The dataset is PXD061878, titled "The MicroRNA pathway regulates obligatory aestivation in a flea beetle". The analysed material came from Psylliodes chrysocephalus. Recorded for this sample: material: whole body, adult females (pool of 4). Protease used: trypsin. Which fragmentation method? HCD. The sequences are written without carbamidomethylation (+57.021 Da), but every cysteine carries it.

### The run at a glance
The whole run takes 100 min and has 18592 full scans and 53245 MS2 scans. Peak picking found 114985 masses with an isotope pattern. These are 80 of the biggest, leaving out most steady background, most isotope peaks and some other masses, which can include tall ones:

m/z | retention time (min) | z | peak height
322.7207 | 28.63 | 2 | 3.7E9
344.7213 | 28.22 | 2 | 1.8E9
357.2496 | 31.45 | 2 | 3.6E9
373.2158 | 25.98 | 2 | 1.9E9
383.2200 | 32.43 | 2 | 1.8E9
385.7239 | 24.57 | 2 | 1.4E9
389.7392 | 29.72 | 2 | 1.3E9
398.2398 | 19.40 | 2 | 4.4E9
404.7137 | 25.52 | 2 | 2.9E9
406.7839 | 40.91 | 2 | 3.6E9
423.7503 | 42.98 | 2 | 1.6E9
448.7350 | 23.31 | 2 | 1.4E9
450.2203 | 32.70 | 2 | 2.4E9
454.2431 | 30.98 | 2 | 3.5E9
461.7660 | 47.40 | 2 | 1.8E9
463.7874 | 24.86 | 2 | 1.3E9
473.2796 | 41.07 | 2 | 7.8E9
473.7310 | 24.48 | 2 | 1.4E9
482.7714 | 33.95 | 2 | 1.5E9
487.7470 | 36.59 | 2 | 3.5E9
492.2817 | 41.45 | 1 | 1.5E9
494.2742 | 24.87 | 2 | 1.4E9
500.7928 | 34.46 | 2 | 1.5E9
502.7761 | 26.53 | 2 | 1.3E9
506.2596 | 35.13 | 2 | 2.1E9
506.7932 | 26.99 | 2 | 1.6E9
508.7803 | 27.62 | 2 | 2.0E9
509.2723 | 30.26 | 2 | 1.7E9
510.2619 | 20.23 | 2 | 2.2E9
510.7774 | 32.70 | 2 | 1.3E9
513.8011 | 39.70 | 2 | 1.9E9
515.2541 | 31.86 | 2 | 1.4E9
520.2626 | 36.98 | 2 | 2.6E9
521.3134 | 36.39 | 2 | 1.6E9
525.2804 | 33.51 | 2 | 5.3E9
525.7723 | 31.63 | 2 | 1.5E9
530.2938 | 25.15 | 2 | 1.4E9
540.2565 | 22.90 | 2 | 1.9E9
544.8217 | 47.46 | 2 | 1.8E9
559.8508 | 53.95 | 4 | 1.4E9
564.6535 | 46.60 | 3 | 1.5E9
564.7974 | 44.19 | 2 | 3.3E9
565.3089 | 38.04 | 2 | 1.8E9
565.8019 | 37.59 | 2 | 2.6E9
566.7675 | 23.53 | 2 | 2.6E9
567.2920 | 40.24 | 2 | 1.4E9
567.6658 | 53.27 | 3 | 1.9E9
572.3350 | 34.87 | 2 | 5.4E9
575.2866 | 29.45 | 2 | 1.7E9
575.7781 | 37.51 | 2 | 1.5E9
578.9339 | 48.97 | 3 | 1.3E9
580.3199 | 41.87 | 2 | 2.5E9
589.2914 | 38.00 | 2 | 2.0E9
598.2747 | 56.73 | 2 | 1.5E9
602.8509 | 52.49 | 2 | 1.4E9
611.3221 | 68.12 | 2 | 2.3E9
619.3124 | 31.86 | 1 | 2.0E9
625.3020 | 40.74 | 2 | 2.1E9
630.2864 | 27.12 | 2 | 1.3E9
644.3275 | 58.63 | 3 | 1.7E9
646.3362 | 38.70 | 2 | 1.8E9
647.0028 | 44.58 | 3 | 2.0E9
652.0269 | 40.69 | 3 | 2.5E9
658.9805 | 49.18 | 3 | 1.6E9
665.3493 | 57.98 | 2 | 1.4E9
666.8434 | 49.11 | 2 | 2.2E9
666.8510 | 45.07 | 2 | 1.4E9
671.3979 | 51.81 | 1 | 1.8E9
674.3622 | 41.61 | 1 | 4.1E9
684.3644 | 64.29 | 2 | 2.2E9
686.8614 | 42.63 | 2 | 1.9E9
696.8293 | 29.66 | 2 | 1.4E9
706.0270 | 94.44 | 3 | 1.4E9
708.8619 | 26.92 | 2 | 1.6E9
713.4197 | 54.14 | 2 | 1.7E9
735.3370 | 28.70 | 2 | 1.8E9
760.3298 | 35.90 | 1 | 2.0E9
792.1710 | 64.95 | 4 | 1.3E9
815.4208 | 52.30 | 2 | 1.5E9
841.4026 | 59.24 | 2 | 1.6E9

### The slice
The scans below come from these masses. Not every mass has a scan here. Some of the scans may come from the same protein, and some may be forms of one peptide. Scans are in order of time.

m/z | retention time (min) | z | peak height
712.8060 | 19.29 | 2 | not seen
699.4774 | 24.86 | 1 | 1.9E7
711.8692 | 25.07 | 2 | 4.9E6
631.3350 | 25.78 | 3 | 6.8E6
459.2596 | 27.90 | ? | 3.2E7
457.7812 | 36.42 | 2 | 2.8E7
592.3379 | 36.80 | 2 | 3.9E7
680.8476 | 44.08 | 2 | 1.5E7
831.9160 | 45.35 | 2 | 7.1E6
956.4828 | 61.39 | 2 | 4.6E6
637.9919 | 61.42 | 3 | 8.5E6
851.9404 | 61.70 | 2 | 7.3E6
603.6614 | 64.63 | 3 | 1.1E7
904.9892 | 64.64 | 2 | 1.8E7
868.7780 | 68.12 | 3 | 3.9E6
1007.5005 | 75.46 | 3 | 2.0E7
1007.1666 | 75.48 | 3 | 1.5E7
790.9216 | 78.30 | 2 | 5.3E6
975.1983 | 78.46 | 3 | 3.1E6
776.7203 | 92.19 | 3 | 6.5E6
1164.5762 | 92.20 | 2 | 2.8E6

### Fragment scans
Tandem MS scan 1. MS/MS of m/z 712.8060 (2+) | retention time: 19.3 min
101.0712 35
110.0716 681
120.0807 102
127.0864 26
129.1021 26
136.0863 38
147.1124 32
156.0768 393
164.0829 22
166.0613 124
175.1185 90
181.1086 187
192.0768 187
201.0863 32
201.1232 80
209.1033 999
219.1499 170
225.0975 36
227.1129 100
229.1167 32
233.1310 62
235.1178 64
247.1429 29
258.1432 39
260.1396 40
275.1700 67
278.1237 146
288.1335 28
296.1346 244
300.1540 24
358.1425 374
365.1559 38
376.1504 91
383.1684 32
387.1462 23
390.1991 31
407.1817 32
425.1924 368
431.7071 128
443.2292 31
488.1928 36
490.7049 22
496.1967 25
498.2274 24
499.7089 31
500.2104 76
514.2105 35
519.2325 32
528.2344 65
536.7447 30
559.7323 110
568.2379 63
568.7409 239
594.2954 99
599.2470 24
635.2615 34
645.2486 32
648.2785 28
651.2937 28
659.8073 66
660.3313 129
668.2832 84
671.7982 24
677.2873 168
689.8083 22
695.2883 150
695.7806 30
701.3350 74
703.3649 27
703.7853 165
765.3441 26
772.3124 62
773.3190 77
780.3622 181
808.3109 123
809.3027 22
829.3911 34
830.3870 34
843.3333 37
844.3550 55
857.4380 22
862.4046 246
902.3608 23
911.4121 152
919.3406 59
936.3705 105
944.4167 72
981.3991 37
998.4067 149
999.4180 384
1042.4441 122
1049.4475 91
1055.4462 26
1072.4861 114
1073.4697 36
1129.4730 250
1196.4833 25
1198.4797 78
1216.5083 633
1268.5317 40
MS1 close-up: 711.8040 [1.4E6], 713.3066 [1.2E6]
Assigned peaks: imm Q = 101.0712 | imm H = 110.0716 | imm F = 120.0807 | y1 = 175.1185 | a2 = 181.1086 | b2 = 209.1033 | internal HS = 225.0975 | b3-H2O = 278.1237 | b3 = 296.1346 | b4-H2O = 365.1559 | b4 = 383.1684 | b5-H2O = 496.1967 | b5 = 514.2105 | y5 = 594.2954 | b6 = 645.2486 | y12-H2O 2+ = 668.2832 | y12 2+ = 677.2873 | y7 = 780.3622 | y8 = 911.4121 | y9 = 1042.4441 | y10 = 1129.4730 | y11-H2O = 1198.4797 | y11 = 1216.5083
Likeliest peptide: AHSSMMGEGFSQR
Probability: 0.98
Alternatives: none found
Protein: Phosphoglycerate kinase (PSYICH_LOCUS6511, A0A9P0CTV7)

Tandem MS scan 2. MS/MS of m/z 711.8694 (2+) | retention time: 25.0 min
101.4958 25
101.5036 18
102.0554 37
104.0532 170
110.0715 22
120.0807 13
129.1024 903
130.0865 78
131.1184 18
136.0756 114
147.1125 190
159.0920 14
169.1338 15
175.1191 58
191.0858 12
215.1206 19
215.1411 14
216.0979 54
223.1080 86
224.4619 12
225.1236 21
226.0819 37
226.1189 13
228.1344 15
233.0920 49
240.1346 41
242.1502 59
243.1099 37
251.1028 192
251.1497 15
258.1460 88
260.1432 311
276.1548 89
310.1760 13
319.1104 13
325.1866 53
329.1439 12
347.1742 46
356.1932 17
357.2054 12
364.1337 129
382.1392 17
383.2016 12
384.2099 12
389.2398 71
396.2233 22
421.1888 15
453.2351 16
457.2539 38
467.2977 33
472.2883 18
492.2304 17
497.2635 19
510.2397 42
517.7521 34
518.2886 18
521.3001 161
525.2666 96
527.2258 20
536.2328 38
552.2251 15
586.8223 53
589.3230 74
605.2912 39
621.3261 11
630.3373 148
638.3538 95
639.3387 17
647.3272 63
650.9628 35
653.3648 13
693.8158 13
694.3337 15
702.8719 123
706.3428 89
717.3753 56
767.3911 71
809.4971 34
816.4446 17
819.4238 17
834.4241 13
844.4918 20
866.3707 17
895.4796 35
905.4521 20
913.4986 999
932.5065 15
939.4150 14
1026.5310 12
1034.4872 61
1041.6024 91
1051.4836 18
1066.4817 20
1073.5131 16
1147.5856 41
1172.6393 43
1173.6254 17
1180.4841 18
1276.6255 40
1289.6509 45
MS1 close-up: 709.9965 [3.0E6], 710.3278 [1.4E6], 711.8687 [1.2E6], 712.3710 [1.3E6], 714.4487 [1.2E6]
Assigned peaks: imm E = 102.0554 | imm M = 104.0532 | y1-H2O = 129.1024 | y1-NH3 = 130.0865 | imm Y = 136.0756 | y1 = 147.1125 | a2 = 223.1080 | internal VQ = 228.1344 | b2-H2O = 233.0920 | b2 = 251.1028 | y2-H2O = 258.1460 | internal MK = 260.1432 | y2 = 276.1548 | internal PVQ = 325.1866 | internal QAE = 329.1439 | internal SMK = 347.1742 | b3-H2O = 364.1337 | b3 = 382.1392 | y3 = 389.2398 | internal PVQA = 396.2233 | b8 2+ = 453.2351 | y8 2+ = 457.2539 | b4-H2O = 492.2304 | b4 = 510.2397 | b9 2+ = 517.7521 | y4 = 518.2886 | y9 2+ = 521.3001 | internal PVQAE = 525.2666 | y10 2+ = 586.8223 | y5 = 589.3230 | y11-H2O 2+ = 621.3261 | y11 2+ = 630.3373 | internal PVQAEL = 638.3538 | precursor-H2O 2+ = 702.8719 | y6 = 717.3753 | y7 = 816.4446 | b7 = 834.4241 | y8-H2O = 895.4796 | b8 = 905.4521 | y8 = 913.4986 | b9 = 1034.4872 | y9 = 1041.6024 | b10 = 1147.5856 | y10 = 1172.6393 | b11 = 1276.6255
Likeliest peptide: YSMKPVQAELEK
Probability: 0.99
Alternatives: none found
Protein: Phosphoglycerate kinase (PSYICH_LOCUS6511, A0A9P0CTV7)

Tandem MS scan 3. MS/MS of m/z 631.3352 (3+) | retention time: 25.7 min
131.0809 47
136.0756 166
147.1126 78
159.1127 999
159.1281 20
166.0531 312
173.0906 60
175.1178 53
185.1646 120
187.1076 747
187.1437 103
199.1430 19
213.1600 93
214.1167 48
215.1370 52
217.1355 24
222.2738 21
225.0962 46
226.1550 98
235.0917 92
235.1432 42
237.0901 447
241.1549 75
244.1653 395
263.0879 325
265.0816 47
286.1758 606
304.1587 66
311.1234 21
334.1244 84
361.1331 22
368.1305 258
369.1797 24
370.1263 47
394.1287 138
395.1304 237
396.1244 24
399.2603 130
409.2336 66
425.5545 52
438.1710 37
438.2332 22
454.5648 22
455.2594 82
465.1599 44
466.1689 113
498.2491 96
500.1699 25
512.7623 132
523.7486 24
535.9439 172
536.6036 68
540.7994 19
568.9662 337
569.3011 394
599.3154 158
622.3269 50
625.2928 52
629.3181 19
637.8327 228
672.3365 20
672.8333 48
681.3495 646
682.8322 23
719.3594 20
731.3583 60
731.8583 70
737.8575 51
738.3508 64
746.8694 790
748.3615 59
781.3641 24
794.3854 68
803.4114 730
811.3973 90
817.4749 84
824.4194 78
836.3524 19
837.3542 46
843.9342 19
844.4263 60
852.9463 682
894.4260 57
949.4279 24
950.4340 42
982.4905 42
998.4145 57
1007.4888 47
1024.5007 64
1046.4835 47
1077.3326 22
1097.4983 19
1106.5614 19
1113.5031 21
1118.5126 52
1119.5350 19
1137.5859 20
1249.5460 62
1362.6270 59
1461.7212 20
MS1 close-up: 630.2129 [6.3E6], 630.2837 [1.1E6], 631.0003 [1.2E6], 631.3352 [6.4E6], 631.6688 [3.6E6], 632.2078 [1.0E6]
Assigned peaks: y1 = 147.1126 | a2 = 159.1127 | internal VL-CO = 185.1646 | b2 = 187.1076 | internal VV = 199.1430 | internal VL = 213.1600 | internal SH = 225.0962 | y2-H2O = 226.1550 | y2 = 244.1653 | b3 = 286.1758 | b4 = 399.2603 | y4-NH3 = 438.2332 | y4 = 455.2594 | y10 2+ = 512.7623 | y15 3+ = 535.9439 | b10 2+ = 540.7994 | y16 3+ = 568.9662 | y11 2+ = 569.3011 | y6 = 599.3154 | y12-NH3 2+ = 629.3181 | y12 2+ = 637.8327 | y13-NH3 2+ = 672.8333 | y13 2+ = 681.3495 | y14-H2O 2+ = 737.8575 | y14-NH3 2+ = 738.3508 | y14 2+ = 746.8694 | y15 2+ = 803.4114 | y8 = 811.3973 | b16 2+ = 824.4194 | y16-H2O 2+ = 843.9342 | y16-NH3 2+ = 844.4263 | y16 2+ = 852.9463 | y10-NH3 = 1007.4888
Likeliest peptide: SVVLMSHLGRPDGSPNPK selected as M+1
Probability: 0.99
Alternatives: none found
Protein: Phosphoglycerate kinase (PSYICH_LOCUS6511, A0A9P0CTV7)

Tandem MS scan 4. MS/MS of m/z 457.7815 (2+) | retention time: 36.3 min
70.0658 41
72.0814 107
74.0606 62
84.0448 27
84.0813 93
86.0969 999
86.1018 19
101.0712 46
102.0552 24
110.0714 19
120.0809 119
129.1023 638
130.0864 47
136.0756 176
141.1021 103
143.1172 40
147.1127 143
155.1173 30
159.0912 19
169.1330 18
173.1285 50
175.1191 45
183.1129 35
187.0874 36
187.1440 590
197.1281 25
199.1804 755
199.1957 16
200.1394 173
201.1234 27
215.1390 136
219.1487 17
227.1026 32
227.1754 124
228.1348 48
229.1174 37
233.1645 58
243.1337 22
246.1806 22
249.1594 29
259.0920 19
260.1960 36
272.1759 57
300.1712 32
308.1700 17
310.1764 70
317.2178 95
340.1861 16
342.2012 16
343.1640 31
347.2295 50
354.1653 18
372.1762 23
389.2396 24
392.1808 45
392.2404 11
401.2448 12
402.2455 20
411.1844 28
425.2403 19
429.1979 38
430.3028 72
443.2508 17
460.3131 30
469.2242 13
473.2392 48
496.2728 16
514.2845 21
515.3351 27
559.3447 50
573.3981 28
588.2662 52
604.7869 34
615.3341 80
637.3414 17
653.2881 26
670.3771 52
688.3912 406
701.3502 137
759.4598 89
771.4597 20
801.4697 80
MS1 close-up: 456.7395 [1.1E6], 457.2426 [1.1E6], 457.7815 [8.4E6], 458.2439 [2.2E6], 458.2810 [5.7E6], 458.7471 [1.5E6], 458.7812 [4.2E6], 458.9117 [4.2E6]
Assigned peaks: imm E-H2O = 84.0448 | imm K-NH3 = 84.0813 | imm L/I = 86.0969 | imm E = 102.0552 | y1-H2O = 129.1023 | y1-NH3 = 130.0864 | y1 = 147.1127 | a2 = 199.1804 | b2 = 227.1754 | internal IE = 243.1337 | internal EE = 259.0920 | y2 = 260.1960 | y3 = 317.2178 | internal IEE-H2O = 354.1653 | internal IEE = 372.1762 | internal EEIG = 429.1979 | y4 = 430.3028 | y5 = 559.3447 | y6-H2O = 670.3771 | y6 = 688.3912 | y7 = 801.4697
Likeliest peptide: LIEEIGLK
Probability: 0.99
Alternatives: none found
Protein: ACB domain-containing protein (PSYICH_LOCUS14509, A0A9P0D8F3)
Likely co-fragmented peptide: TLLDYYK (2+), giving b2 = 215.1390 | y2 = 310.1764 | b4 = 443.2508 | y3 = 473.2392 | y4 = 588.2662 | y5 = 701.3502

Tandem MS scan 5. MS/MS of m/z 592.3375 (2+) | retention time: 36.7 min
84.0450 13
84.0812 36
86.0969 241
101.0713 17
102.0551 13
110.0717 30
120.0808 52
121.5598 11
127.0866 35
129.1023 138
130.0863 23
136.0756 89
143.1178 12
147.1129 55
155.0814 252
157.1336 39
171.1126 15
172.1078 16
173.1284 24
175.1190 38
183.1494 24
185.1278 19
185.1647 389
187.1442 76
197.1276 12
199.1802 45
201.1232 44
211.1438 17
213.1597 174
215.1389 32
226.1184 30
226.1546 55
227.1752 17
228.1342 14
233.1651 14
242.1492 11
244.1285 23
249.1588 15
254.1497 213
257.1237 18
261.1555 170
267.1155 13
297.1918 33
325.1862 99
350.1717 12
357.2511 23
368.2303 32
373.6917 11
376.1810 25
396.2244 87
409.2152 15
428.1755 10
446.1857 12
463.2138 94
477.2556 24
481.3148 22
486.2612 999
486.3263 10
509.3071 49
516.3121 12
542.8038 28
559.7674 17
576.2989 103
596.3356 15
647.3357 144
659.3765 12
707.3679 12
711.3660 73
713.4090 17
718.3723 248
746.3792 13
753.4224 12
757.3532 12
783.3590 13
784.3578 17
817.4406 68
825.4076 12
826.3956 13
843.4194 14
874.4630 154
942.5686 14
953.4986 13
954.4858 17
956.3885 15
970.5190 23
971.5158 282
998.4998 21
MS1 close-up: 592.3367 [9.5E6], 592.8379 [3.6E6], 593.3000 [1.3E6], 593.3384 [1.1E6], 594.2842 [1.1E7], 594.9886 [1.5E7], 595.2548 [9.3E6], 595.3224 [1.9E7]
Assigned peaks: imm K-NH3 = 84.0812 | imm L/I = 86.0969 | internal PG-CO = 127.0866 | y1-H2O = 129.1023 | y1-NH3 = 130.0863 | internal VA-CO = 143.1178 | y1 = 147.1129 | internal PG = 155.0814 | internal AL-CO = 157.1336 | internal VA = 171.1126 | internal LS-CO = 173.1284 | internal LP-CO = 183.1494 | internal AL = 185.1278 | a2 = 185.1647 | internal LS = 201.1232 | internal LP = 211.1438 | b2 = 213.1597 | internal GVA = 228.1342 | internal VAA = 242.1492 | y2-NH3 = 244.1285 | internal PGV = 254.1497 | y2 = 261.1555 | internal PGVA = 325.1862 | y3 = 376.1810 | internal PGVAA = 396.2244 | y4-NH3 = 446.1857 | y4 = 463.2138 | y10-H2O 2+ = 477.2556 | y10 2+ = 486.2612 | internal PGVAAL = 509.3071 | y11 2+ = 542.8038 | y5 = 576.2989 | y6 = 647.3357 | y7 = 718.3723 | y8 = 817.4406 | y9 = 874.4630 | y10-H2O = 953.4986 | y10-NH3 = 954.4858 | y10 = 971.5158
Likeliest peptide: VLPGVAALSDNK
Probability: 0.99
Alternatives: none found
Protein: Phosphoglycerate kinase (PSYICH_LOCUS6511, A0A9P0CTV7)

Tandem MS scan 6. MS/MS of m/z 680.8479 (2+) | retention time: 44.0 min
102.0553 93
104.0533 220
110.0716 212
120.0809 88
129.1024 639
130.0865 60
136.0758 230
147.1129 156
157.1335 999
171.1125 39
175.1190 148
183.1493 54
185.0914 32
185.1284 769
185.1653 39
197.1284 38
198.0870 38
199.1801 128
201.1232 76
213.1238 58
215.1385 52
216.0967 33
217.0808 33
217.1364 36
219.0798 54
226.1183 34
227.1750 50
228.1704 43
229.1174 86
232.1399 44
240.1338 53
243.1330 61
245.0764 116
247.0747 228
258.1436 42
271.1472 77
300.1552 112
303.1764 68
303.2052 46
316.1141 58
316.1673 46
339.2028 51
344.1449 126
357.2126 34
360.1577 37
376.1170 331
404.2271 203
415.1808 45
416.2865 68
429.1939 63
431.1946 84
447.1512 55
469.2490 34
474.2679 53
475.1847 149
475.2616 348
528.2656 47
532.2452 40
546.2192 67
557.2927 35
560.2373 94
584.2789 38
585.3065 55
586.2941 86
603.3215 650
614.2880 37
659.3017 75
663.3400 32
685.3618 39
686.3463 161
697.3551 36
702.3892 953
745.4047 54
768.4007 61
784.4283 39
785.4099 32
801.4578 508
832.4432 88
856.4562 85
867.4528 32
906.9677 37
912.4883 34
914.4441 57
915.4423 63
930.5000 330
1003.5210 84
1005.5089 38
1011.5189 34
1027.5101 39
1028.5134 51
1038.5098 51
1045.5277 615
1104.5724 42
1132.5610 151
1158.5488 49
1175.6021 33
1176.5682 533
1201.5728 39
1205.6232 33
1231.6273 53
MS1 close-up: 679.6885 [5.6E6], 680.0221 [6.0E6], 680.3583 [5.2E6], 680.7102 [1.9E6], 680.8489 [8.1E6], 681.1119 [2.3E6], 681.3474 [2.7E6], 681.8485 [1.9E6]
Assigned peaks: imm E = 102.0553 | imm M = 104.0533 | a2 = 157.1335 | y1 = 175.1190 | b2 = 185.1284 | internal EV-CO = 201.1232 | internal DE-CO = 217.0808 | internal MD-CO = 219.0798 | internal EV = 229.1174 | internal DE = 245.0764 | internal MD = 247.0747 | y2 = 303.1764 | b3 = 316.1673 | internal DEV = 344.1449 | internal IMD = 360.1577 | internal MDE = 376.1170 | y3 = 404.2271 | b4 = 431.1946 | internal MDEV = 475.1847 | y4 = 475.2616 | a5 = 532.2452 | b5 = 560.2373 | y5-H2O = 585.3065 | y5-NH3 = 586.2941 | y5 = 603.3215 | b6 = 659.3017 | y6-NH3 = 685.3618 | y6 = 702.3892 | y7-NH3 = 784.4283 | y7 = 801.4578 | y8-H2O = 912.4883 | y8 = 930.5000 | y9-H2O = 1027.5101 | y9-H2O isotope = 1028.5134 | y9 = 1045.5277 | y10-H2O = 1158.5488 | y10 = 1176.5682
Likeliest peptide: AIMDEVVQATQR
Probability: 0.99
Alternatives: none found
Protein: Phosphoglycerate kinase (PSYICH_LOCUS6511, A0A9P0CTV7)

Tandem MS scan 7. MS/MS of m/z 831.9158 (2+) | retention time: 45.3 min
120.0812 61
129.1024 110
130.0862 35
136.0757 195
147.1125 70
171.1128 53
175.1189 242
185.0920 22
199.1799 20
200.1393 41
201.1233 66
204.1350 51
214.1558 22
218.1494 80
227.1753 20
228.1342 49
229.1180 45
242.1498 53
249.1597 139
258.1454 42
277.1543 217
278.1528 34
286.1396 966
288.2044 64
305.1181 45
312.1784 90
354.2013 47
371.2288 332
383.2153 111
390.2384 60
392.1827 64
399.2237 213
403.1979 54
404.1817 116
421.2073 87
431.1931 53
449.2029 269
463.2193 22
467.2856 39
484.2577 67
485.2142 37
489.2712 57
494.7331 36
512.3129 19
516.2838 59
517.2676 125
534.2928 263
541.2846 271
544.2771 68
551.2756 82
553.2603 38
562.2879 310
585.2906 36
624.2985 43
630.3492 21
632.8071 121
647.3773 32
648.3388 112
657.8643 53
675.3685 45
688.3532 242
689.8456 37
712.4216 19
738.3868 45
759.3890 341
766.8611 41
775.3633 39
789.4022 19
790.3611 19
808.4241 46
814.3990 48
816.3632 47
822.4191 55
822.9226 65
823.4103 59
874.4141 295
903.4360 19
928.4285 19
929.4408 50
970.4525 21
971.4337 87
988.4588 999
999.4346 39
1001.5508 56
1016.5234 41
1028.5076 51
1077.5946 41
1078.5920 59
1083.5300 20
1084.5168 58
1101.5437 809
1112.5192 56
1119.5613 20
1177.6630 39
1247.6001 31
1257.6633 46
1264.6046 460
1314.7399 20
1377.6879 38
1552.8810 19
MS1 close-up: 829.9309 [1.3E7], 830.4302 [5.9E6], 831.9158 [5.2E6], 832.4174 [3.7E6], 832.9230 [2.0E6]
Assigned peaks: imm F = 120.0812 | imm Y = 136.0757 | b2 = 171.1128 | y1 = 175.1189 | internal IN-CO = 200.1393 | internal DL-CO = 201.1233 | internal IN = 228.1342 | internal DL = 229.1180 | internal LY-CO = 249.1597 | a3 = 258.1454 | internal LY = 277.1543 | b3 = 286.1396 | y2 = 312.1784 | a4 = 371.2288 | y3 = 383.2153 | internal LYI = 390.2384 | internal DLY = 392.1827 | b4 = 399.2237 | internal GDLY = 449.2029 | y4 = 484.2577 | y9 2+ = 494.7331 | a5 = 534.2928 | y5 = 541.2846 | b5-H2O = 544.2771 | y10 2+ = 551.2756 | b5 = 562.2879 | y11-NH3 2+ = 624.2985 | y11 2+ = 632.8071 | a6 = 647.3773 | b6 = 675.3685 | y6 = 688.3532 | y7 = 759.3890 | y14-NH3 2+ = 766.8611 | y8 = 874.4141 | y9-H2O = 970.4525 | y9-NH3 = 971.4337 | y9 = 988.4588 | y10-H2O = 1083.5300 | y10-NH3 = 1084.5168 | y10 = 1101.5437 | y11 = 1264.6046 | y12 = 1377.6879
Likeliest peptide: LGDLYINDAFGTAHR
Probability: 0.99
Alternatives: none found
Protein: Phosphoglycerate kinase (PSYICH_LOCUS6511, A0A9P0CTV7)

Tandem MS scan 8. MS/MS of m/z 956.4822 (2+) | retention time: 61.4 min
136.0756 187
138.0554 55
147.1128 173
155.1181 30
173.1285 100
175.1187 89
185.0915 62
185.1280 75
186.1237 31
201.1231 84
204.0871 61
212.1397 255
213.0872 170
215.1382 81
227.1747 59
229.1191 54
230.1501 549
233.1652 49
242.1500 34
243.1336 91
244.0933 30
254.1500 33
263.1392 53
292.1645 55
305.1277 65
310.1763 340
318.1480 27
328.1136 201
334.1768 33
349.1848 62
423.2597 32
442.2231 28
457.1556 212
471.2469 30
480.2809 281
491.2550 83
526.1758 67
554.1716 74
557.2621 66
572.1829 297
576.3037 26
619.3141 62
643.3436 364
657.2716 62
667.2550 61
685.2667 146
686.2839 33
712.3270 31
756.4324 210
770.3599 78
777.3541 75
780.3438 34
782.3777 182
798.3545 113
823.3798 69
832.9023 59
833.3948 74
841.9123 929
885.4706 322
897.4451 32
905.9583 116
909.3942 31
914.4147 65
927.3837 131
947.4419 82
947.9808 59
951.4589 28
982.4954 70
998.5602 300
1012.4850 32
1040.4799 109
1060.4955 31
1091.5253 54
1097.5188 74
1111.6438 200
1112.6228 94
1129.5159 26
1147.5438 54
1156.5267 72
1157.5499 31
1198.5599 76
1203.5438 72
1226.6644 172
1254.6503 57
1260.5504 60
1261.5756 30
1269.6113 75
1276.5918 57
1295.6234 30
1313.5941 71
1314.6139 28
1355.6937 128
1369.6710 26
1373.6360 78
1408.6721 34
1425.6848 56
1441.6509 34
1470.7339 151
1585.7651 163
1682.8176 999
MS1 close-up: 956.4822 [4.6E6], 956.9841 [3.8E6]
Assigned peaks: imm Y = 136.0756 | y1 = 147.1128 | internal PD-CO = 185.0915 | internal DL-CO = 201.1231 | b2-H2O = 212.1397 | internal PD = 213.0872 | internal LE-CO = 215.1382 | internal LL = 227.1747 | internal DL = 229.1191 | b2 = 230.1501 | internal LE = 243.1336 | y2-H2O = 292.1645 | y2 = 310.1763 | internal PDD = 328.1136 | internal IYG = 334.1768 | y3 = 423.2597 | internal PDDE = 457.1556 | internal EDLL = 471.2469 | y4 = 480.2809 | b5 = 557.2621 | internal PDDED = 572.1829 | y5 = 643.3436 | internal PDDEDL = 685.2667 | y6 = 756.4324 | y14-H2O 2+ = 832.9023 | y14-NH3 2+ = 833.3948 | y14 2+ = 841.9123 | y7 = 885.4706 | y15-NH3 2+ = 897.4451 | y15 2+ = 905.9583 | b8 = 914.4147 | y8 = 998.5602 | y9 = 1111.6438 | b10 = 1156.5267 | y10 = 1226.6644 | b11 = 1269.6113 | y12 = 1470.7339 | y13 = 1585.7651 | y14 = 1682.8176
Likeliest peptide: TKPDDEDLLEIYGLYK
Probability: 0.99
Alternatives: none found
Protein: ACB domain-containing protein (PSYICH_LOCUS14509, A0A9P0D8F3)

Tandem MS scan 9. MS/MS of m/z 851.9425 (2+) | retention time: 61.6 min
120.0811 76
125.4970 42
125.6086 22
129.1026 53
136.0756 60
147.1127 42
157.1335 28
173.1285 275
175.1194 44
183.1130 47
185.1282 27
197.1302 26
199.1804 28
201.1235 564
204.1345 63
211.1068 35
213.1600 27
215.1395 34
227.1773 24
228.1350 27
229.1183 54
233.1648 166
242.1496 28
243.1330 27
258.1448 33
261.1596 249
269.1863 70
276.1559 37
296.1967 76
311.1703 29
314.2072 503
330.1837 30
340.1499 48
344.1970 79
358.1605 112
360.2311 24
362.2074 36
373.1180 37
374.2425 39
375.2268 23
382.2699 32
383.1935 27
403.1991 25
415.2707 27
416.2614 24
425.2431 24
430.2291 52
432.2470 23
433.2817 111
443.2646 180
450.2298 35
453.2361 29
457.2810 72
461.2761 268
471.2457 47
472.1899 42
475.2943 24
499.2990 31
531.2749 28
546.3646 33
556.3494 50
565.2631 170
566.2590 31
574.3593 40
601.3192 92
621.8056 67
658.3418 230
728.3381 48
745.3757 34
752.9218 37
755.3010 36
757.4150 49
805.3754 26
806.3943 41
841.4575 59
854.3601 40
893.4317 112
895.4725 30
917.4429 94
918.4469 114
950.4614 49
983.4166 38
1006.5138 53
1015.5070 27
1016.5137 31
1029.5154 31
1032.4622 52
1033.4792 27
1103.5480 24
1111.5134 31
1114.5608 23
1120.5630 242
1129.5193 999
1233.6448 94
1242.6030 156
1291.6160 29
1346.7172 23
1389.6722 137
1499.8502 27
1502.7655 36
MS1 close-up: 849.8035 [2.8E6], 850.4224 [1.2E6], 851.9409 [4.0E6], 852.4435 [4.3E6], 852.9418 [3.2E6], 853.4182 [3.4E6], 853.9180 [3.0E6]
Assigned peaks: imm F = 120.0811 | y1-H2O = 129.1026 | y1 = 147.1127 | a2 = 173.1285 | b2-H2O = 183.1130 | b2 = 201.1235 | internal EV-H2O = 211.1068 | internal VI = 213.1600 | internal EV = 229.1183 | internal IF-CO = 233.1648 | y2-H2O = 258.1448 | internal IF = 261.1596 | y2 = 276.1559 | b3-H2O = 296.1967 | b3 = 314.2072 | internal EVE-H2O = 340.1499 | internal EVE = 358.1605 | internal VIF = 360.2311 | internal PDC = 373.1180 | internal IFL = 374.2425 | y3 = 375.2268 | internal VGPE = 383.1935 | a4 = 433.2817 | b4-H2O = 443.2646 | b4 = 461.2761 | internal PDCV = 472.1899 | a5 = 546.3646 | b5-H2O = 556.3494 | y10 2+ = 565.2631 | b5 = 574.3593 | y5 = 601.3192 | y11 2+ = 621.8056 | y6 = 658.3418 | y7 = 757.4150 | y8 = 917.4429 | y9 = 1032.4622 | y10-H2O = 1111.5134 | y10 = 1129.5193 | y11 = 1242.6030 | y12 = 1389.6722 | y13 = 1502.7655
Likeliest peptide: TVIFLPDCVGPEVEK
Probability: 0.99
Alternatives: none found
Protein: Phosphoglycerate kinase (PSYICH_LOCUS6511, A0A9P0CTV7)

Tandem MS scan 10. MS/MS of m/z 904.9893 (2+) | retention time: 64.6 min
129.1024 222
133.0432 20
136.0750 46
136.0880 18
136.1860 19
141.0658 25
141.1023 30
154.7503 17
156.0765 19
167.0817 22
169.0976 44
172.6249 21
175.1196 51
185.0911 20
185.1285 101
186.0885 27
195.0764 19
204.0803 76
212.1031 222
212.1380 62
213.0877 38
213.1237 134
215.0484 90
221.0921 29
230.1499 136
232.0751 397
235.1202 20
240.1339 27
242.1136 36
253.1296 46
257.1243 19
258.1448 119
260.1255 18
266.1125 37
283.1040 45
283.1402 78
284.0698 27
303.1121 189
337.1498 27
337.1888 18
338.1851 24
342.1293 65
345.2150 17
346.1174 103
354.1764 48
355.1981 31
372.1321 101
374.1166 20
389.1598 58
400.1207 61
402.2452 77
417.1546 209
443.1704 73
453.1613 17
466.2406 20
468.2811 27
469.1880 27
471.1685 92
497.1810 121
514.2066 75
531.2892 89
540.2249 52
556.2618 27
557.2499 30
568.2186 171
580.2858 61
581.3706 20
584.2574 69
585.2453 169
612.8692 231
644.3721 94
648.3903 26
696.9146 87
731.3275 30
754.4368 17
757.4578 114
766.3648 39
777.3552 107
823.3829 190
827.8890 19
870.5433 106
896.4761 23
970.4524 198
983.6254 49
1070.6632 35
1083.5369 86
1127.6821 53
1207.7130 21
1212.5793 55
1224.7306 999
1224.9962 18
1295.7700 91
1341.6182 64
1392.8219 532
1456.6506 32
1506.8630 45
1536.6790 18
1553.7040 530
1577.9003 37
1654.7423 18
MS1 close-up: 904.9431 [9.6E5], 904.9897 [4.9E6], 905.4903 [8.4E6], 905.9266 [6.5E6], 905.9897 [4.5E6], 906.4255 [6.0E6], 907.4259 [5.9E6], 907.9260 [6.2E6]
Assigned peaks: imm C(cam) = 133.0432 | internal PA-CO = 141.1023 | internal PA = 169.0976 | y1 = 175.1196 | internal AN = 186.0885 | a2 = 204.0803 | internal NP = 212.1031 | b2 = 232.0751 | internal GSI-H2O = 240.1339 | internal PGS = 242.1136 | internal GSI = 258.1448 | internal ANP = 283.1402 | b3 = 303.1121 | internal CAN = 346.1174 | internal ANPA = 354.1764 | internal PGSI = 355.1981 | a4 = 389.1598 | y3 = 402.2452 | b4 = 417.1546 | internal CANP = 443.1704 | internal PGSII = 468.2811 | b5-NH3 = 497.1810 | b5 = 514.2066 | y4 = 531.2892 | a6 = 557.2499 | b6-NH3 = 568.2186 | b6 = 585.2453 | y11 2+ = 612.8692 | y5 = 644.3721 | y12 2+ = 648.3903 | y13 2+ = 696.9146 | y6 = 757.4578 | y7 = 870.5433 | precursor-NH3 2+ = 896.4761 | y8 = 983.6254 | y9 = 1070.6632 | y10 = 1127.6821 | y11-NH3 = 1207.7130 | y11 = 1224.7306 | y12 = 1295.7700 | y13 = 1392.8219 | y14 = 1506.8630 | y15 = 1577.9003
Likeliest peptide: ACANPAPGSIILLENLR
Probability: 0.99
Alternatives: none found
Protein: Phosphoglycerate kinase (PSYICH_LOCUS6511, A0A9P0CTV7)

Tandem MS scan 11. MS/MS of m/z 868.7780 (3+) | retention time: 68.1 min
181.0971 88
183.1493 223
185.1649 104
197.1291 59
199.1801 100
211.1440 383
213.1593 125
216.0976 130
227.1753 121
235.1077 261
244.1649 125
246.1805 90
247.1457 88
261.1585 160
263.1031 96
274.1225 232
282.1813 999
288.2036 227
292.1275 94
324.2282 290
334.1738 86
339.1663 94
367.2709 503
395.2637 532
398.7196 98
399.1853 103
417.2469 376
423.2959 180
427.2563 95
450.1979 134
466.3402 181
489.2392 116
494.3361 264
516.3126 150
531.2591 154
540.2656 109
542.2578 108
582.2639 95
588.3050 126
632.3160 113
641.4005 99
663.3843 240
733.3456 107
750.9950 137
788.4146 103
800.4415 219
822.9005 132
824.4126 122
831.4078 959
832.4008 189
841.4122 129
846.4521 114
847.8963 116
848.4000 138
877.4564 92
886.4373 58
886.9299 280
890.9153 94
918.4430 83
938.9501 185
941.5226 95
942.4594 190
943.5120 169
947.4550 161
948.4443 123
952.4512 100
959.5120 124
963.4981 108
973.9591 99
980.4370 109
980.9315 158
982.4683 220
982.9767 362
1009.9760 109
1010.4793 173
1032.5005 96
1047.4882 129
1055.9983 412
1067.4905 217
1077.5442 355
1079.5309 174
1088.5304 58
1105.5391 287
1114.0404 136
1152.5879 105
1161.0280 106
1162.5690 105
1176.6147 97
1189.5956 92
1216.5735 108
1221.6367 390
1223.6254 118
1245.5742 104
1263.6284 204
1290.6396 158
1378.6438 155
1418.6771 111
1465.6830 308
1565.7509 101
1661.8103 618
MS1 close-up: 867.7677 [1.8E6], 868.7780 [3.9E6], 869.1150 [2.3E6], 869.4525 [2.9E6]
Assigned peaks: internal PL-CO = 183.1493 | internal IV-CO = 185.1649 | internal PV = 197.1291 | internal LI-CO = 199.1801 | internal PL = 211.1440 | internal IV = 213.1593 | internal SQ = 216.0976 | internal LI = 227.1753 | internal FS = 235.1077 | y2 = 246.1805 | internal VF = 247.1457 | b3 = 282.1813 | internal PLI = 324.2282 | internal VFS = 334.1738 | a4 = 367.2709 | b4 = 395.2637 | internal PVSD = 399.1853 | y4 = 417.2469 | internal PLIV = 423.2959 | internal FSSQ = 450.1979 | a5 = 466.3402 | b5 = 494.3361 | y5 = 516.3126 | y10 2+ = 632.3160 | b6 = 641.4005 | y6 = 663.3843 | y12 2+ = 733.3456 | y7 = 800.4415 | y14-NH3 2+ = 822.9005 | y14 2+ = 831.4078 | y15-H2O 2+ = 886.4373 | y15-NH3 2+ = 886.9299 | y16 2+ = 938.9501 | b9 = 943.5120 | y8 = 963.4981 | y17-NH3 2+ = 973.9591 | y17 2+ = 982.4683 | y17 2+ isotope = 982.9767 | y18-NH3 2+ = 1047.4882 | y18 2+ = 1055.9983 | y9 = 1077.5442 | y19 2+ = 1105.5391 | b20-H2O 2+ = 1114.0404 | y10 = 1263.6284 | y11 = 1378.6438 | y12 = 1465.6830 | y14 = 1661.8103
Likeliest peptide: APLIVFSSQPVSDWNYHFVGNVK
Probability: 0.99
Alternatives: none found
Protein: UDP-glucuronosyltransferase (PSYICH_LOCUS2953, A0A9P0CLC4)

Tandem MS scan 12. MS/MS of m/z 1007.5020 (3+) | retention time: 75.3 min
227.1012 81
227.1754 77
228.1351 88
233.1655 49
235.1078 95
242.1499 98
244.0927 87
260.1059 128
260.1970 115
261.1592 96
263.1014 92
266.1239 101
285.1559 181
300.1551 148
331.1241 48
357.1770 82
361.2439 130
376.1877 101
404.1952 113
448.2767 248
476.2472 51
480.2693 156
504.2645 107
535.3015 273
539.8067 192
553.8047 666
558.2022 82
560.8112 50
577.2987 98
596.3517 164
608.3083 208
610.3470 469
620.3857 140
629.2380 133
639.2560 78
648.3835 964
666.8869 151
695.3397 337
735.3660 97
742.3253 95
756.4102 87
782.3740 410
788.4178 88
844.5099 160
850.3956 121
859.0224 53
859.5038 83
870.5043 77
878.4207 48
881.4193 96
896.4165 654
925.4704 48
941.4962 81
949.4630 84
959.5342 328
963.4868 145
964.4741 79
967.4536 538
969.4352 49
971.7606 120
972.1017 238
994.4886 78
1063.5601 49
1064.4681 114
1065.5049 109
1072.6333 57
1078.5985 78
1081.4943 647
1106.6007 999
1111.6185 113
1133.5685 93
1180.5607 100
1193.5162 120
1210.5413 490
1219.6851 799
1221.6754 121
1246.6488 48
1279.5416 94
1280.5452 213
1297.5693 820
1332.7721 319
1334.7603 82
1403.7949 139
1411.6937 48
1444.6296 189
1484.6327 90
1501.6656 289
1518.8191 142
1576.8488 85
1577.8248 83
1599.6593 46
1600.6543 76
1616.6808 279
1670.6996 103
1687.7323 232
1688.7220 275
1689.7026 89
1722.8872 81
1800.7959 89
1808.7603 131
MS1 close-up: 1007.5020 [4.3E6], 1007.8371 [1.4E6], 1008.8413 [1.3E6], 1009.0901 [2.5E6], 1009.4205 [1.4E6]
Assigned peaks: internal II = 227.1754 | internal VQ = 228.1351 | internal FI-CO = 233.1655 | internal FS = 235.1078 | internal QI = 242.1499 | internal EN = 244.0927 | y2 = 260.1970 | internal FI = 261.1592 | internal DF = 263.1014 | b3 = 285.1559 | internal IAD = 300.1551 | internal SEN = 331.1241 | internal IADG = 357.1770 | y3 = 361.2439 | internal DFI = 376.1877 | y4 = 448.2767 | b9 2+ = 480.2693 | b5 = 535.3015 | b10 2+ = 553.8047 | y5 = 608.3083 | b11 2+ = 610.3470 | a6 = 620.3857 | b6 = 648.3835 | b12 2+ = 666.8869 | y6 = 695.3397 | y14-H2O 2+ = 742.3253 | y7 = 782.3740 | b8 = 844.5099 | y8 = 896.4165 | b9 = 959.5342 | y9 = 967.4536 | y10-NH3 = 1064.4681 | a10 = 1078.5985 | y10 = 1081.4943 | b10 = 1106.6007 | y11-NH3 = 1193.5162 | y11 = 1210.5413 | b11 = 1219.6851 | y12-H2O = 1279.5416 | y12-NH3 = 1280.5452 | y12 = 1297.5693 | b12 = 1332.7721 | b13 = 1403.7949 | y13 = 1444.6296 | y14-NH3 = 1484.6327 | y14 = 1501.6656 | b14 = 1518.8191 | y15-NH3 = 1599.6593 | y15-NH3 isotope = 1600.6543 | y15 = 1616.6808 | y16-NH3 = 1670.6996 | y16 = 1687.7323 | y16 isotope = 1688.7220 | y17 = 1800.7959
Likeliest peptide: GVQIHLPVDFIIADGFSENANSSCSTIK selected as M+1
Probability: 0.99
Alternatives: none found
Protein: Phosphoglycerate kinase (PSYICH_LOCUS6511, A0A9P0CTV7)

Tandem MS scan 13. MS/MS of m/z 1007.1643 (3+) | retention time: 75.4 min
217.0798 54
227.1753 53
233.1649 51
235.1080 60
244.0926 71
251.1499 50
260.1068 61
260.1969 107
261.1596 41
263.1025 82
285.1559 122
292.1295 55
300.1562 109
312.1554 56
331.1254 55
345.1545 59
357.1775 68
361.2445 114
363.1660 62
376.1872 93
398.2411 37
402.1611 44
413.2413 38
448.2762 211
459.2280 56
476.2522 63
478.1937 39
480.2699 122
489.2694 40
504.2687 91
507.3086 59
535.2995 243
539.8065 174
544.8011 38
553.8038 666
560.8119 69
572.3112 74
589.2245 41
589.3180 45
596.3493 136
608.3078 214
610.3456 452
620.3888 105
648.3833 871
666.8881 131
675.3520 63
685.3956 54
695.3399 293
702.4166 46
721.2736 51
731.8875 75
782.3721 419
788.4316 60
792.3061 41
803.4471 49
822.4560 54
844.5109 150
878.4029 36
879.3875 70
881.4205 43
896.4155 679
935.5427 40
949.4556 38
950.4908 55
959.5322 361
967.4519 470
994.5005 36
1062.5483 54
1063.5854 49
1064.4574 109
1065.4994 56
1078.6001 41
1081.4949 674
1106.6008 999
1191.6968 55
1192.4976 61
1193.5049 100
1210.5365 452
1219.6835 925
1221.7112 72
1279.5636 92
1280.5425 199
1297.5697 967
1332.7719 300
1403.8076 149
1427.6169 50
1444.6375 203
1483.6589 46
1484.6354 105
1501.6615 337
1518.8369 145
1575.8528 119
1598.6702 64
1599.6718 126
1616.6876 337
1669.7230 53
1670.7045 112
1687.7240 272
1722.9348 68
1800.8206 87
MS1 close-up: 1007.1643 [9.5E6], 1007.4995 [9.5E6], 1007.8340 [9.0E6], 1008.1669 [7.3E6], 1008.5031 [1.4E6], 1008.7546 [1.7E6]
Assigned peaks: internal SE = 217.0798 | internal II = 227.1753 | internal FI-CO = 233.1649 | internal FS = 235.1080 | internal EN = 244.0926 | internal IH = 251.1499 | y2 = 260.1969 | internal FI = 261.1596 | internal DF = 263.1025 | b3 = 285.1559 | internal GFS = 292.1295 | internal IAD = 300.1562 | internal PVD = 312.1554 | internal SEN = 331.1254 | internal IADG = 357.1775 | y3 = 361.2445 | internal DFI = 376.1872 | b4 = 398.2411 | internal SENA = 402.1611 | internal IIAD = 413.2413 | y4 = 448.2762 | internal PVDF = 459.2280 | internal FSEN = 478.1937 | b9 2+ = 480.2699 | internal DFII = 489.2694 | b5 = 535.2995 | b10-H2O 2+ = 544.8011 | b10 2+ = 553.8038 | internal PVDFI = 572.3112 | y5 = 608.3078 | b11 2+ = 610.3456 | a6 = 620.3888 | b6 = 648.3833 | b12 2+ = 666.8881 | internal PVDFII = 685.3956 | y6 = 695.3399 | y7 = 782.3721 | b15 2+ = 788.4316 | b8 = 844.5109 | y8-H2O = 878.4029 | y8-NH3 = 879.3875 | y8 = 896.4155 | b9 = 959.5322 | y9 = 967.4519 | b20 2+ = 1062.5483 | a10 = 1078.6001 | y10 = 1081.4949 | b10 = 1106.6008 | a11 = 1191.6968 | y11-NH3 = 1193.5049 | y11 = 1210.5365 | b11 = 1219.6835 | y12-H2O = 1279.5636 | y12-NH3 = 1280.5425 | y12 = 1297.5697 | b12 = 1332.7719 | b13 = 1403.8076 | y13-NH3 = 1427.6169 | y13 = 1444.6375 | y14-H2O = 1483.6589 | y14-NH3 = 1484.6354 | y14 = 1501.6615 | b14 = 1518.8369 | b15 = 1575.8528 | y15-H2O = 1598.6702 | y15-NH3 = 1599.6718 | y15 = 1616.6876 | y16-H2O = 1669.7230 | y16-NH3 = 1670.7045 | y16 = 1687.7240 | b16 = 1722.9348 | y17 = 1800.8206
Likeliest peptide: GVQIHLPVDFIIADGFSENANSSCSTIK
Probability: 0.99
Alternatives: none found
Protein: Phosphoglycerate kinase (PSYICH_LOCUS6511, A0A9P0CTV7)

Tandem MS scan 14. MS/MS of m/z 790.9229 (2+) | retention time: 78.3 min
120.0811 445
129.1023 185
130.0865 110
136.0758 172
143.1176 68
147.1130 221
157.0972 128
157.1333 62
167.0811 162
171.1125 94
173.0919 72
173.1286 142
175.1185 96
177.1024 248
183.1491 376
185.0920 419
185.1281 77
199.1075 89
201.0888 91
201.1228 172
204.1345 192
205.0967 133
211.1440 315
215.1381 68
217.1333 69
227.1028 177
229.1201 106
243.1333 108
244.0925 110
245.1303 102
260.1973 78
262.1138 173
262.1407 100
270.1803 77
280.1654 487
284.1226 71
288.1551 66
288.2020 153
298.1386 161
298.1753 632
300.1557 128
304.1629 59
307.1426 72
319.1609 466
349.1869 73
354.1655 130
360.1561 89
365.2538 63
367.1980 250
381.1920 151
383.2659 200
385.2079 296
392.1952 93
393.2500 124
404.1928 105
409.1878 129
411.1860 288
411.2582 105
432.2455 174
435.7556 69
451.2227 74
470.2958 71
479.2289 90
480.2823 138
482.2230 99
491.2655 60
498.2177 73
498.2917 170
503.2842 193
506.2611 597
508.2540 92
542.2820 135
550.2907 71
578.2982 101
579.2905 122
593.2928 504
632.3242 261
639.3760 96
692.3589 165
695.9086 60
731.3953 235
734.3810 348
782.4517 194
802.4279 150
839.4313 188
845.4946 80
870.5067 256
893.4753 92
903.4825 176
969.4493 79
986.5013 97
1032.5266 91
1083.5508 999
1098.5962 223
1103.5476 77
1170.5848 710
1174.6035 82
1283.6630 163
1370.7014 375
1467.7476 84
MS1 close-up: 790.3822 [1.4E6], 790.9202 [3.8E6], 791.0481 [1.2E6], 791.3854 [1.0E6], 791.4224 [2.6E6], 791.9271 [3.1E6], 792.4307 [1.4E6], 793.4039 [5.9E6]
Assigned peaks: imm F = 120.0811 | y1-H2O = 129.1023 | y1-NH3 = 130.0865 | y1 = 147.1130 | internal PS-CO = 157.0972 | internal PS-H2O = 167.0811 | internal SI-CO = 173.1286 | a2 = 183.1491 | internal PS = 185.0920 | internal SI = 201.1228 | b2 = 211.1440 | internal PF-CO = 217.1333 | internal PF = 245.1303 | y2 = 262.1407 | a3 = 270.1803 | b3-H2O = 280.1654 | internal SIS = 288.1551 | b3 = 298.1753 | internal PFD = 360.1561 | a4 = 383.2659 | internal PSIS = 385.2079 | internal PFF = 392.1952 | b4-H2O = 393.2500 | b4 = 411.2582 | a5 = 470.2958 | internal SPFF = 479.2289 | b5-H2O = 480.2823 | internal PFFV = 491.2655 | b5 = 498.2917 | y4 = 506.2611 | y9 2+ = 542.2820 | internal PFFVS = 578.2982 | y5 = 593.2928 | y6 = 692.3589 | y13 2+ = 734.3810 | y7 = 839.4313 | y8 = 986.5013 | y9 = 1083.5508 | y10 = 1170.5848 | y11 = 1283.6630 | y12 = 1370.7014 | y13 = 1467.7476
Likeliest peptide: LPSISPFFVSPFDK
Probability: 0.99
Alternatives: none found
Protein: UDP-glucuronosyltransferase (PSYICH_LOCUS2953, A0A9P0CLC4)

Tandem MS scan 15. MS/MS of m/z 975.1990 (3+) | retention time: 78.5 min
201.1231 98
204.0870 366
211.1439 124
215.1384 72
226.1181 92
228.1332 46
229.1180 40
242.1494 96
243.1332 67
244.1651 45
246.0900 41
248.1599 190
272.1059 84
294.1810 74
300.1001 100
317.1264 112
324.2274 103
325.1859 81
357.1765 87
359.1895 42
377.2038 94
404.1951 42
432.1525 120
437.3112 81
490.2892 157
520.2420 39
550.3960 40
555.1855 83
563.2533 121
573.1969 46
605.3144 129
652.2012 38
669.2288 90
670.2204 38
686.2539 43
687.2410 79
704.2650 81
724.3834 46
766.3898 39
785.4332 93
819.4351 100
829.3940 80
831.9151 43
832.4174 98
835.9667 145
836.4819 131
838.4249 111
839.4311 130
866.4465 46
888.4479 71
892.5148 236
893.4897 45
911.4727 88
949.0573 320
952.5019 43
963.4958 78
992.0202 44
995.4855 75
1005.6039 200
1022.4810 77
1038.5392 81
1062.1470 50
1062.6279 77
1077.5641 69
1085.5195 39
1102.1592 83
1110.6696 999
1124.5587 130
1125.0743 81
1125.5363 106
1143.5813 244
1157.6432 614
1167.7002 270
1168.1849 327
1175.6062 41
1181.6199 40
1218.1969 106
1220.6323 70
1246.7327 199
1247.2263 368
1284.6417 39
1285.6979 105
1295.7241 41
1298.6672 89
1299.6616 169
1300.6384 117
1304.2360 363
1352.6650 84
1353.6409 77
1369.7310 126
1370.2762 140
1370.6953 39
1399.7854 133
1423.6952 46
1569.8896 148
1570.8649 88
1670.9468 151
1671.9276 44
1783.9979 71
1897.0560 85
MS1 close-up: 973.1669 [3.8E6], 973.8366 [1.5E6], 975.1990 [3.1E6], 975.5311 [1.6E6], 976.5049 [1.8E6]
Assigned peaks: internal ID-CO = 201.1231 | internal PI = 211.1439 | internal LT = 215.1384 | internal PGA = 226.1181 | internal IN = 228.1332 | internal ID = 229.1180 | internal GAL = 242.1494 | internal IE = 243.1332 | internal NM = 246.0900 | y2 = 248.1599 | b3-NH3 = 300.1001 | b3 = 317.1264 | internal PII = 324.2274 | internal NPI = 325.1859 | y3-H2O = 359.1895 | y3 = 377.2038 | b4 = 432.1525 | internal PIIL = 437.3112 | y4 = 490.2892 | internal PIILL = 550.3960 | b6-NH3 = 573.1969 | y5 = 605.3144 | b7-H2O = 686.2539 | b7-NH3 = 687.2410 | b7 = 704.2650 | y15 2+ = 785.4332 | y7 = 819.4351 | y16 2+ = 835.9667 | y17 2+ = 892.5148 | y18 2+ = 949.0573 | b19-NH3 2+ = 952.5019 | y19 2+ = 1005.6039 | y20 2+ = 1062.1470 | y21-NH3 2+ = 1102.1592 | y21 2+ = 1110.6696 | y11 = 1157.6432 | y22 2+ = 1167.7002 | y23 2+ = 1218.1969 | y24 2+ = 1246.7327 | y24 2+ isotope = 1247.2263 | y25-NH3 2+ = 1295.7241 | y25 2+ = 1304.2360 | y26 2+ = 1369.7310 | y13 = 1399.7854 | y15 = 1569.8896 | y16 = 1670.9468 | y17 = 1783.9979
Likeliest peptide: ANMDGTNPIILLTGINKPGALTIDIETK
Probability: 0.99
Alternatives: none found
Protein: EGF-like domain-containing protein (PSYICH_LOCUS15298, A0A9P0GMN0)

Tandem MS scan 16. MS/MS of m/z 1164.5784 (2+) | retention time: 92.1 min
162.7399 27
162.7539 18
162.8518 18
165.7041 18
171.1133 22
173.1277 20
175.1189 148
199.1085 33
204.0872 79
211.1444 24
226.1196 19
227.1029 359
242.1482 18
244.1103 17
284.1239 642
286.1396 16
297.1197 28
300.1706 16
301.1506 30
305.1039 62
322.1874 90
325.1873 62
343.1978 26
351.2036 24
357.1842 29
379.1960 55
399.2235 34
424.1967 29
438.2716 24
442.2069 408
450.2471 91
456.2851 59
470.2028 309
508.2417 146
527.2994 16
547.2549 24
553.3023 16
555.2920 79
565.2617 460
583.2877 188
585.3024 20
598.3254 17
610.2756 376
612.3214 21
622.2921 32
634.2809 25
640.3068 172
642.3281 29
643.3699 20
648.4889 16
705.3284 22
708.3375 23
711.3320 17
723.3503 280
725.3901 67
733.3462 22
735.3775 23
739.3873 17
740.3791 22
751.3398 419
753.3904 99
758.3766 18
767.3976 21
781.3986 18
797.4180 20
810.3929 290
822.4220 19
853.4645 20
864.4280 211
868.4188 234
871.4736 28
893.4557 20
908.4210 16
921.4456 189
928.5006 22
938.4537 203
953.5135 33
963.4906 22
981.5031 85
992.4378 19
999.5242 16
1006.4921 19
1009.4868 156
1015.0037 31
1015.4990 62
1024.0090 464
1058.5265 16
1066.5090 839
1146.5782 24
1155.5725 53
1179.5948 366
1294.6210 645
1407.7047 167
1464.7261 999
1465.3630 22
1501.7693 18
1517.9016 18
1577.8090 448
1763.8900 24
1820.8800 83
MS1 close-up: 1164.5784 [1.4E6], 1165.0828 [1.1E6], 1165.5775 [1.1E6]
Assigned peaks: internal GI = 171.1133 | y1 = 175.1189 | internal PE-CO = 199.1085 | internal IP = 211.1444 | internal PE = 227.1029 | internal IGA = 242.1482 | internal GW = 244.1103 | internal PEG = 284.1239 | internal GLD = 286.1396 | internal WL = 300.1706 | y2 = 322.1874 | a4 = 351.2036 | b4 = 379.1960 | internal LGLD = 399.2235 | y3 = 450.2471 | internal PEGW = 470.2028 | b5 = 508.2417 | b6-H2O = 547.2549 | b6 = 565.2617 | internal PEGWL = 583.2877 | y4 = 610.2756 | internal PEGWLG = 640.3068 | a7 = 723.3503 | b7 = 751.3398 | y6 = 810.3929 | b8 = 864.4280 | a9 = 893.4557 | b9 = 921.4456 | y7 = 938.4537 | y8 = 1009.4868 | y18-H2O 2+ = 1015.0037 | y18-NH3 2+ = 1015.4990 | y18 2+ = 1024.0090 | y9 = 1066.5090 | precursor-H2O 2+ = 1155.5725 | y10 = 1179.5948 | y11 = 1294.6210 | y12 = 1407.7047 | y13 = 1464.7261 | y14 = 1577.8090 | y15 = 1763.8900
Likeliest peptide: [Gln->pyro-Glu]-QGIPEGWLGLDIGAQSICQFR
Probability: 0.99
Alternatives: none found
Protein: Phosphoglycerate kinase (PSYICH_LOCUS6511, A0A9P0CTV7)

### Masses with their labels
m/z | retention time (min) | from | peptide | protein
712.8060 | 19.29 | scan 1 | AHSSMMGEGFSQR | Phosphoglycerate kinase (A0A9P0CTV7)
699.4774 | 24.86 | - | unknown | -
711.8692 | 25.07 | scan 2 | YSMKPVQAELEK | Phosphoglycerate kinase (A0A9P0CTV7)
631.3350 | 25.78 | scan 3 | SVVLMSHLGRPDGSPNPK selected as M+1 | Phosphoglycerate kinase (A0A9P0CTV7)
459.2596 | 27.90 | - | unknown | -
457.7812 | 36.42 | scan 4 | LIEEIGLK | ACB domain-containing protein (A0A9P0D8F3)
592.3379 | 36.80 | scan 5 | VLPGVAALSDNK | Phosphoglycerate kinase (A0A9P0CTV7)
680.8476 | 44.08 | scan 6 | AIMDEVVQATQR | Phosphoglycerate kinase (A0A9P0CTV7)
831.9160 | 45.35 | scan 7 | LGDLYINDAFGTAHR | Phosphoglycerate kinase (A0A9P0CTV7)
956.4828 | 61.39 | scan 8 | TKPDDEDLLEIYGLYK | ACB domain-containing protein (A0A9P0D8F3)
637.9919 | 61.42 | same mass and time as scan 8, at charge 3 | TKPDDEDLLEIYGLYK | ACB domain-containing protein (A0A9P0D8F3)
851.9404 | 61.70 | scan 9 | TVIFLPDCVGPEVEK | Phosphoglycerate kinase (A0A9P0CTV7)
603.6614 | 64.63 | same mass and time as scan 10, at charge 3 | ACANPAPGSIILLENLR | Phosphoglycerate kinase (A0A9P0CTV7)
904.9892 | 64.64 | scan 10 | ACANPAPGSIILLENLR | Phosphoglycerate kinase (A0A9P0CTV7)
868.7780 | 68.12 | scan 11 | APLIVFSSQPVSDWNYHFVGNVK | UDP-glucuronosyltransferase (A0A9P0CLC4)
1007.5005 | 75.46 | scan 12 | GVQIHLPVDFIIADGFSENANSSCSTIK selected as M+1 | Phosphoglycerate kinase (A0A9P0CTV7)
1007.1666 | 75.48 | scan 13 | GVQIHLPVDFIIADGFSENANSSCSTIK | Phosphoglycerate kinase (A0A9P0CTV7)
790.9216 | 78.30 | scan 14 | LPSISPFFVSPFDK | UDP-glucuronosyltransferase (A0A9P0CLC4)
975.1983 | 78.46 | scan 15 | ANMDGTNPIILLTGINKPGALTIDIETK | EGF-like domain-containing protein (A0A9P0GMN0)
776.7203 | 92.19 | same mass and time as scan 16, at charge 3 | [Gln->pyro-Glu]-QGIPEGWLGLDIGAQSICQFR | Phosphoglycerate kinase (A0A9P0CTV7)
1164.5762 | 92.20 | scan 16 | [Gln->pyro-Glu]-QGIPEGWLGLDIGAQSICQFR | Phosphoglycerate kinase (A0A9P0CTV7)

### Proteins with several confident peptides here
- Scans 1, 2, 3, 5, 6, 7, 9, 10, 12, 13 and 16: 10 peptides of Phosphoglycerate kinase (PSYICH_LOCUS6511, A0A9P0CTV7). These scans cover residues 56-85, 90-121, 155-182, 275-323, 352-363 and 405-416 of its 416 residues.
- Scans 4 and 8: 2 peptides of ACB domain-containing protein (PSYICH_LOCUS14509, A0A9P0D8F3). These scans cover residues 19-34 and 84-91 of its 91 residues.
- Scans 11 and 14: 2 peptides of UDP-glucuronosyltransferase (PSYICH_LOCUS2953, A0A9P0CLC4). These scans cover residues 146-182 of its 505 residues.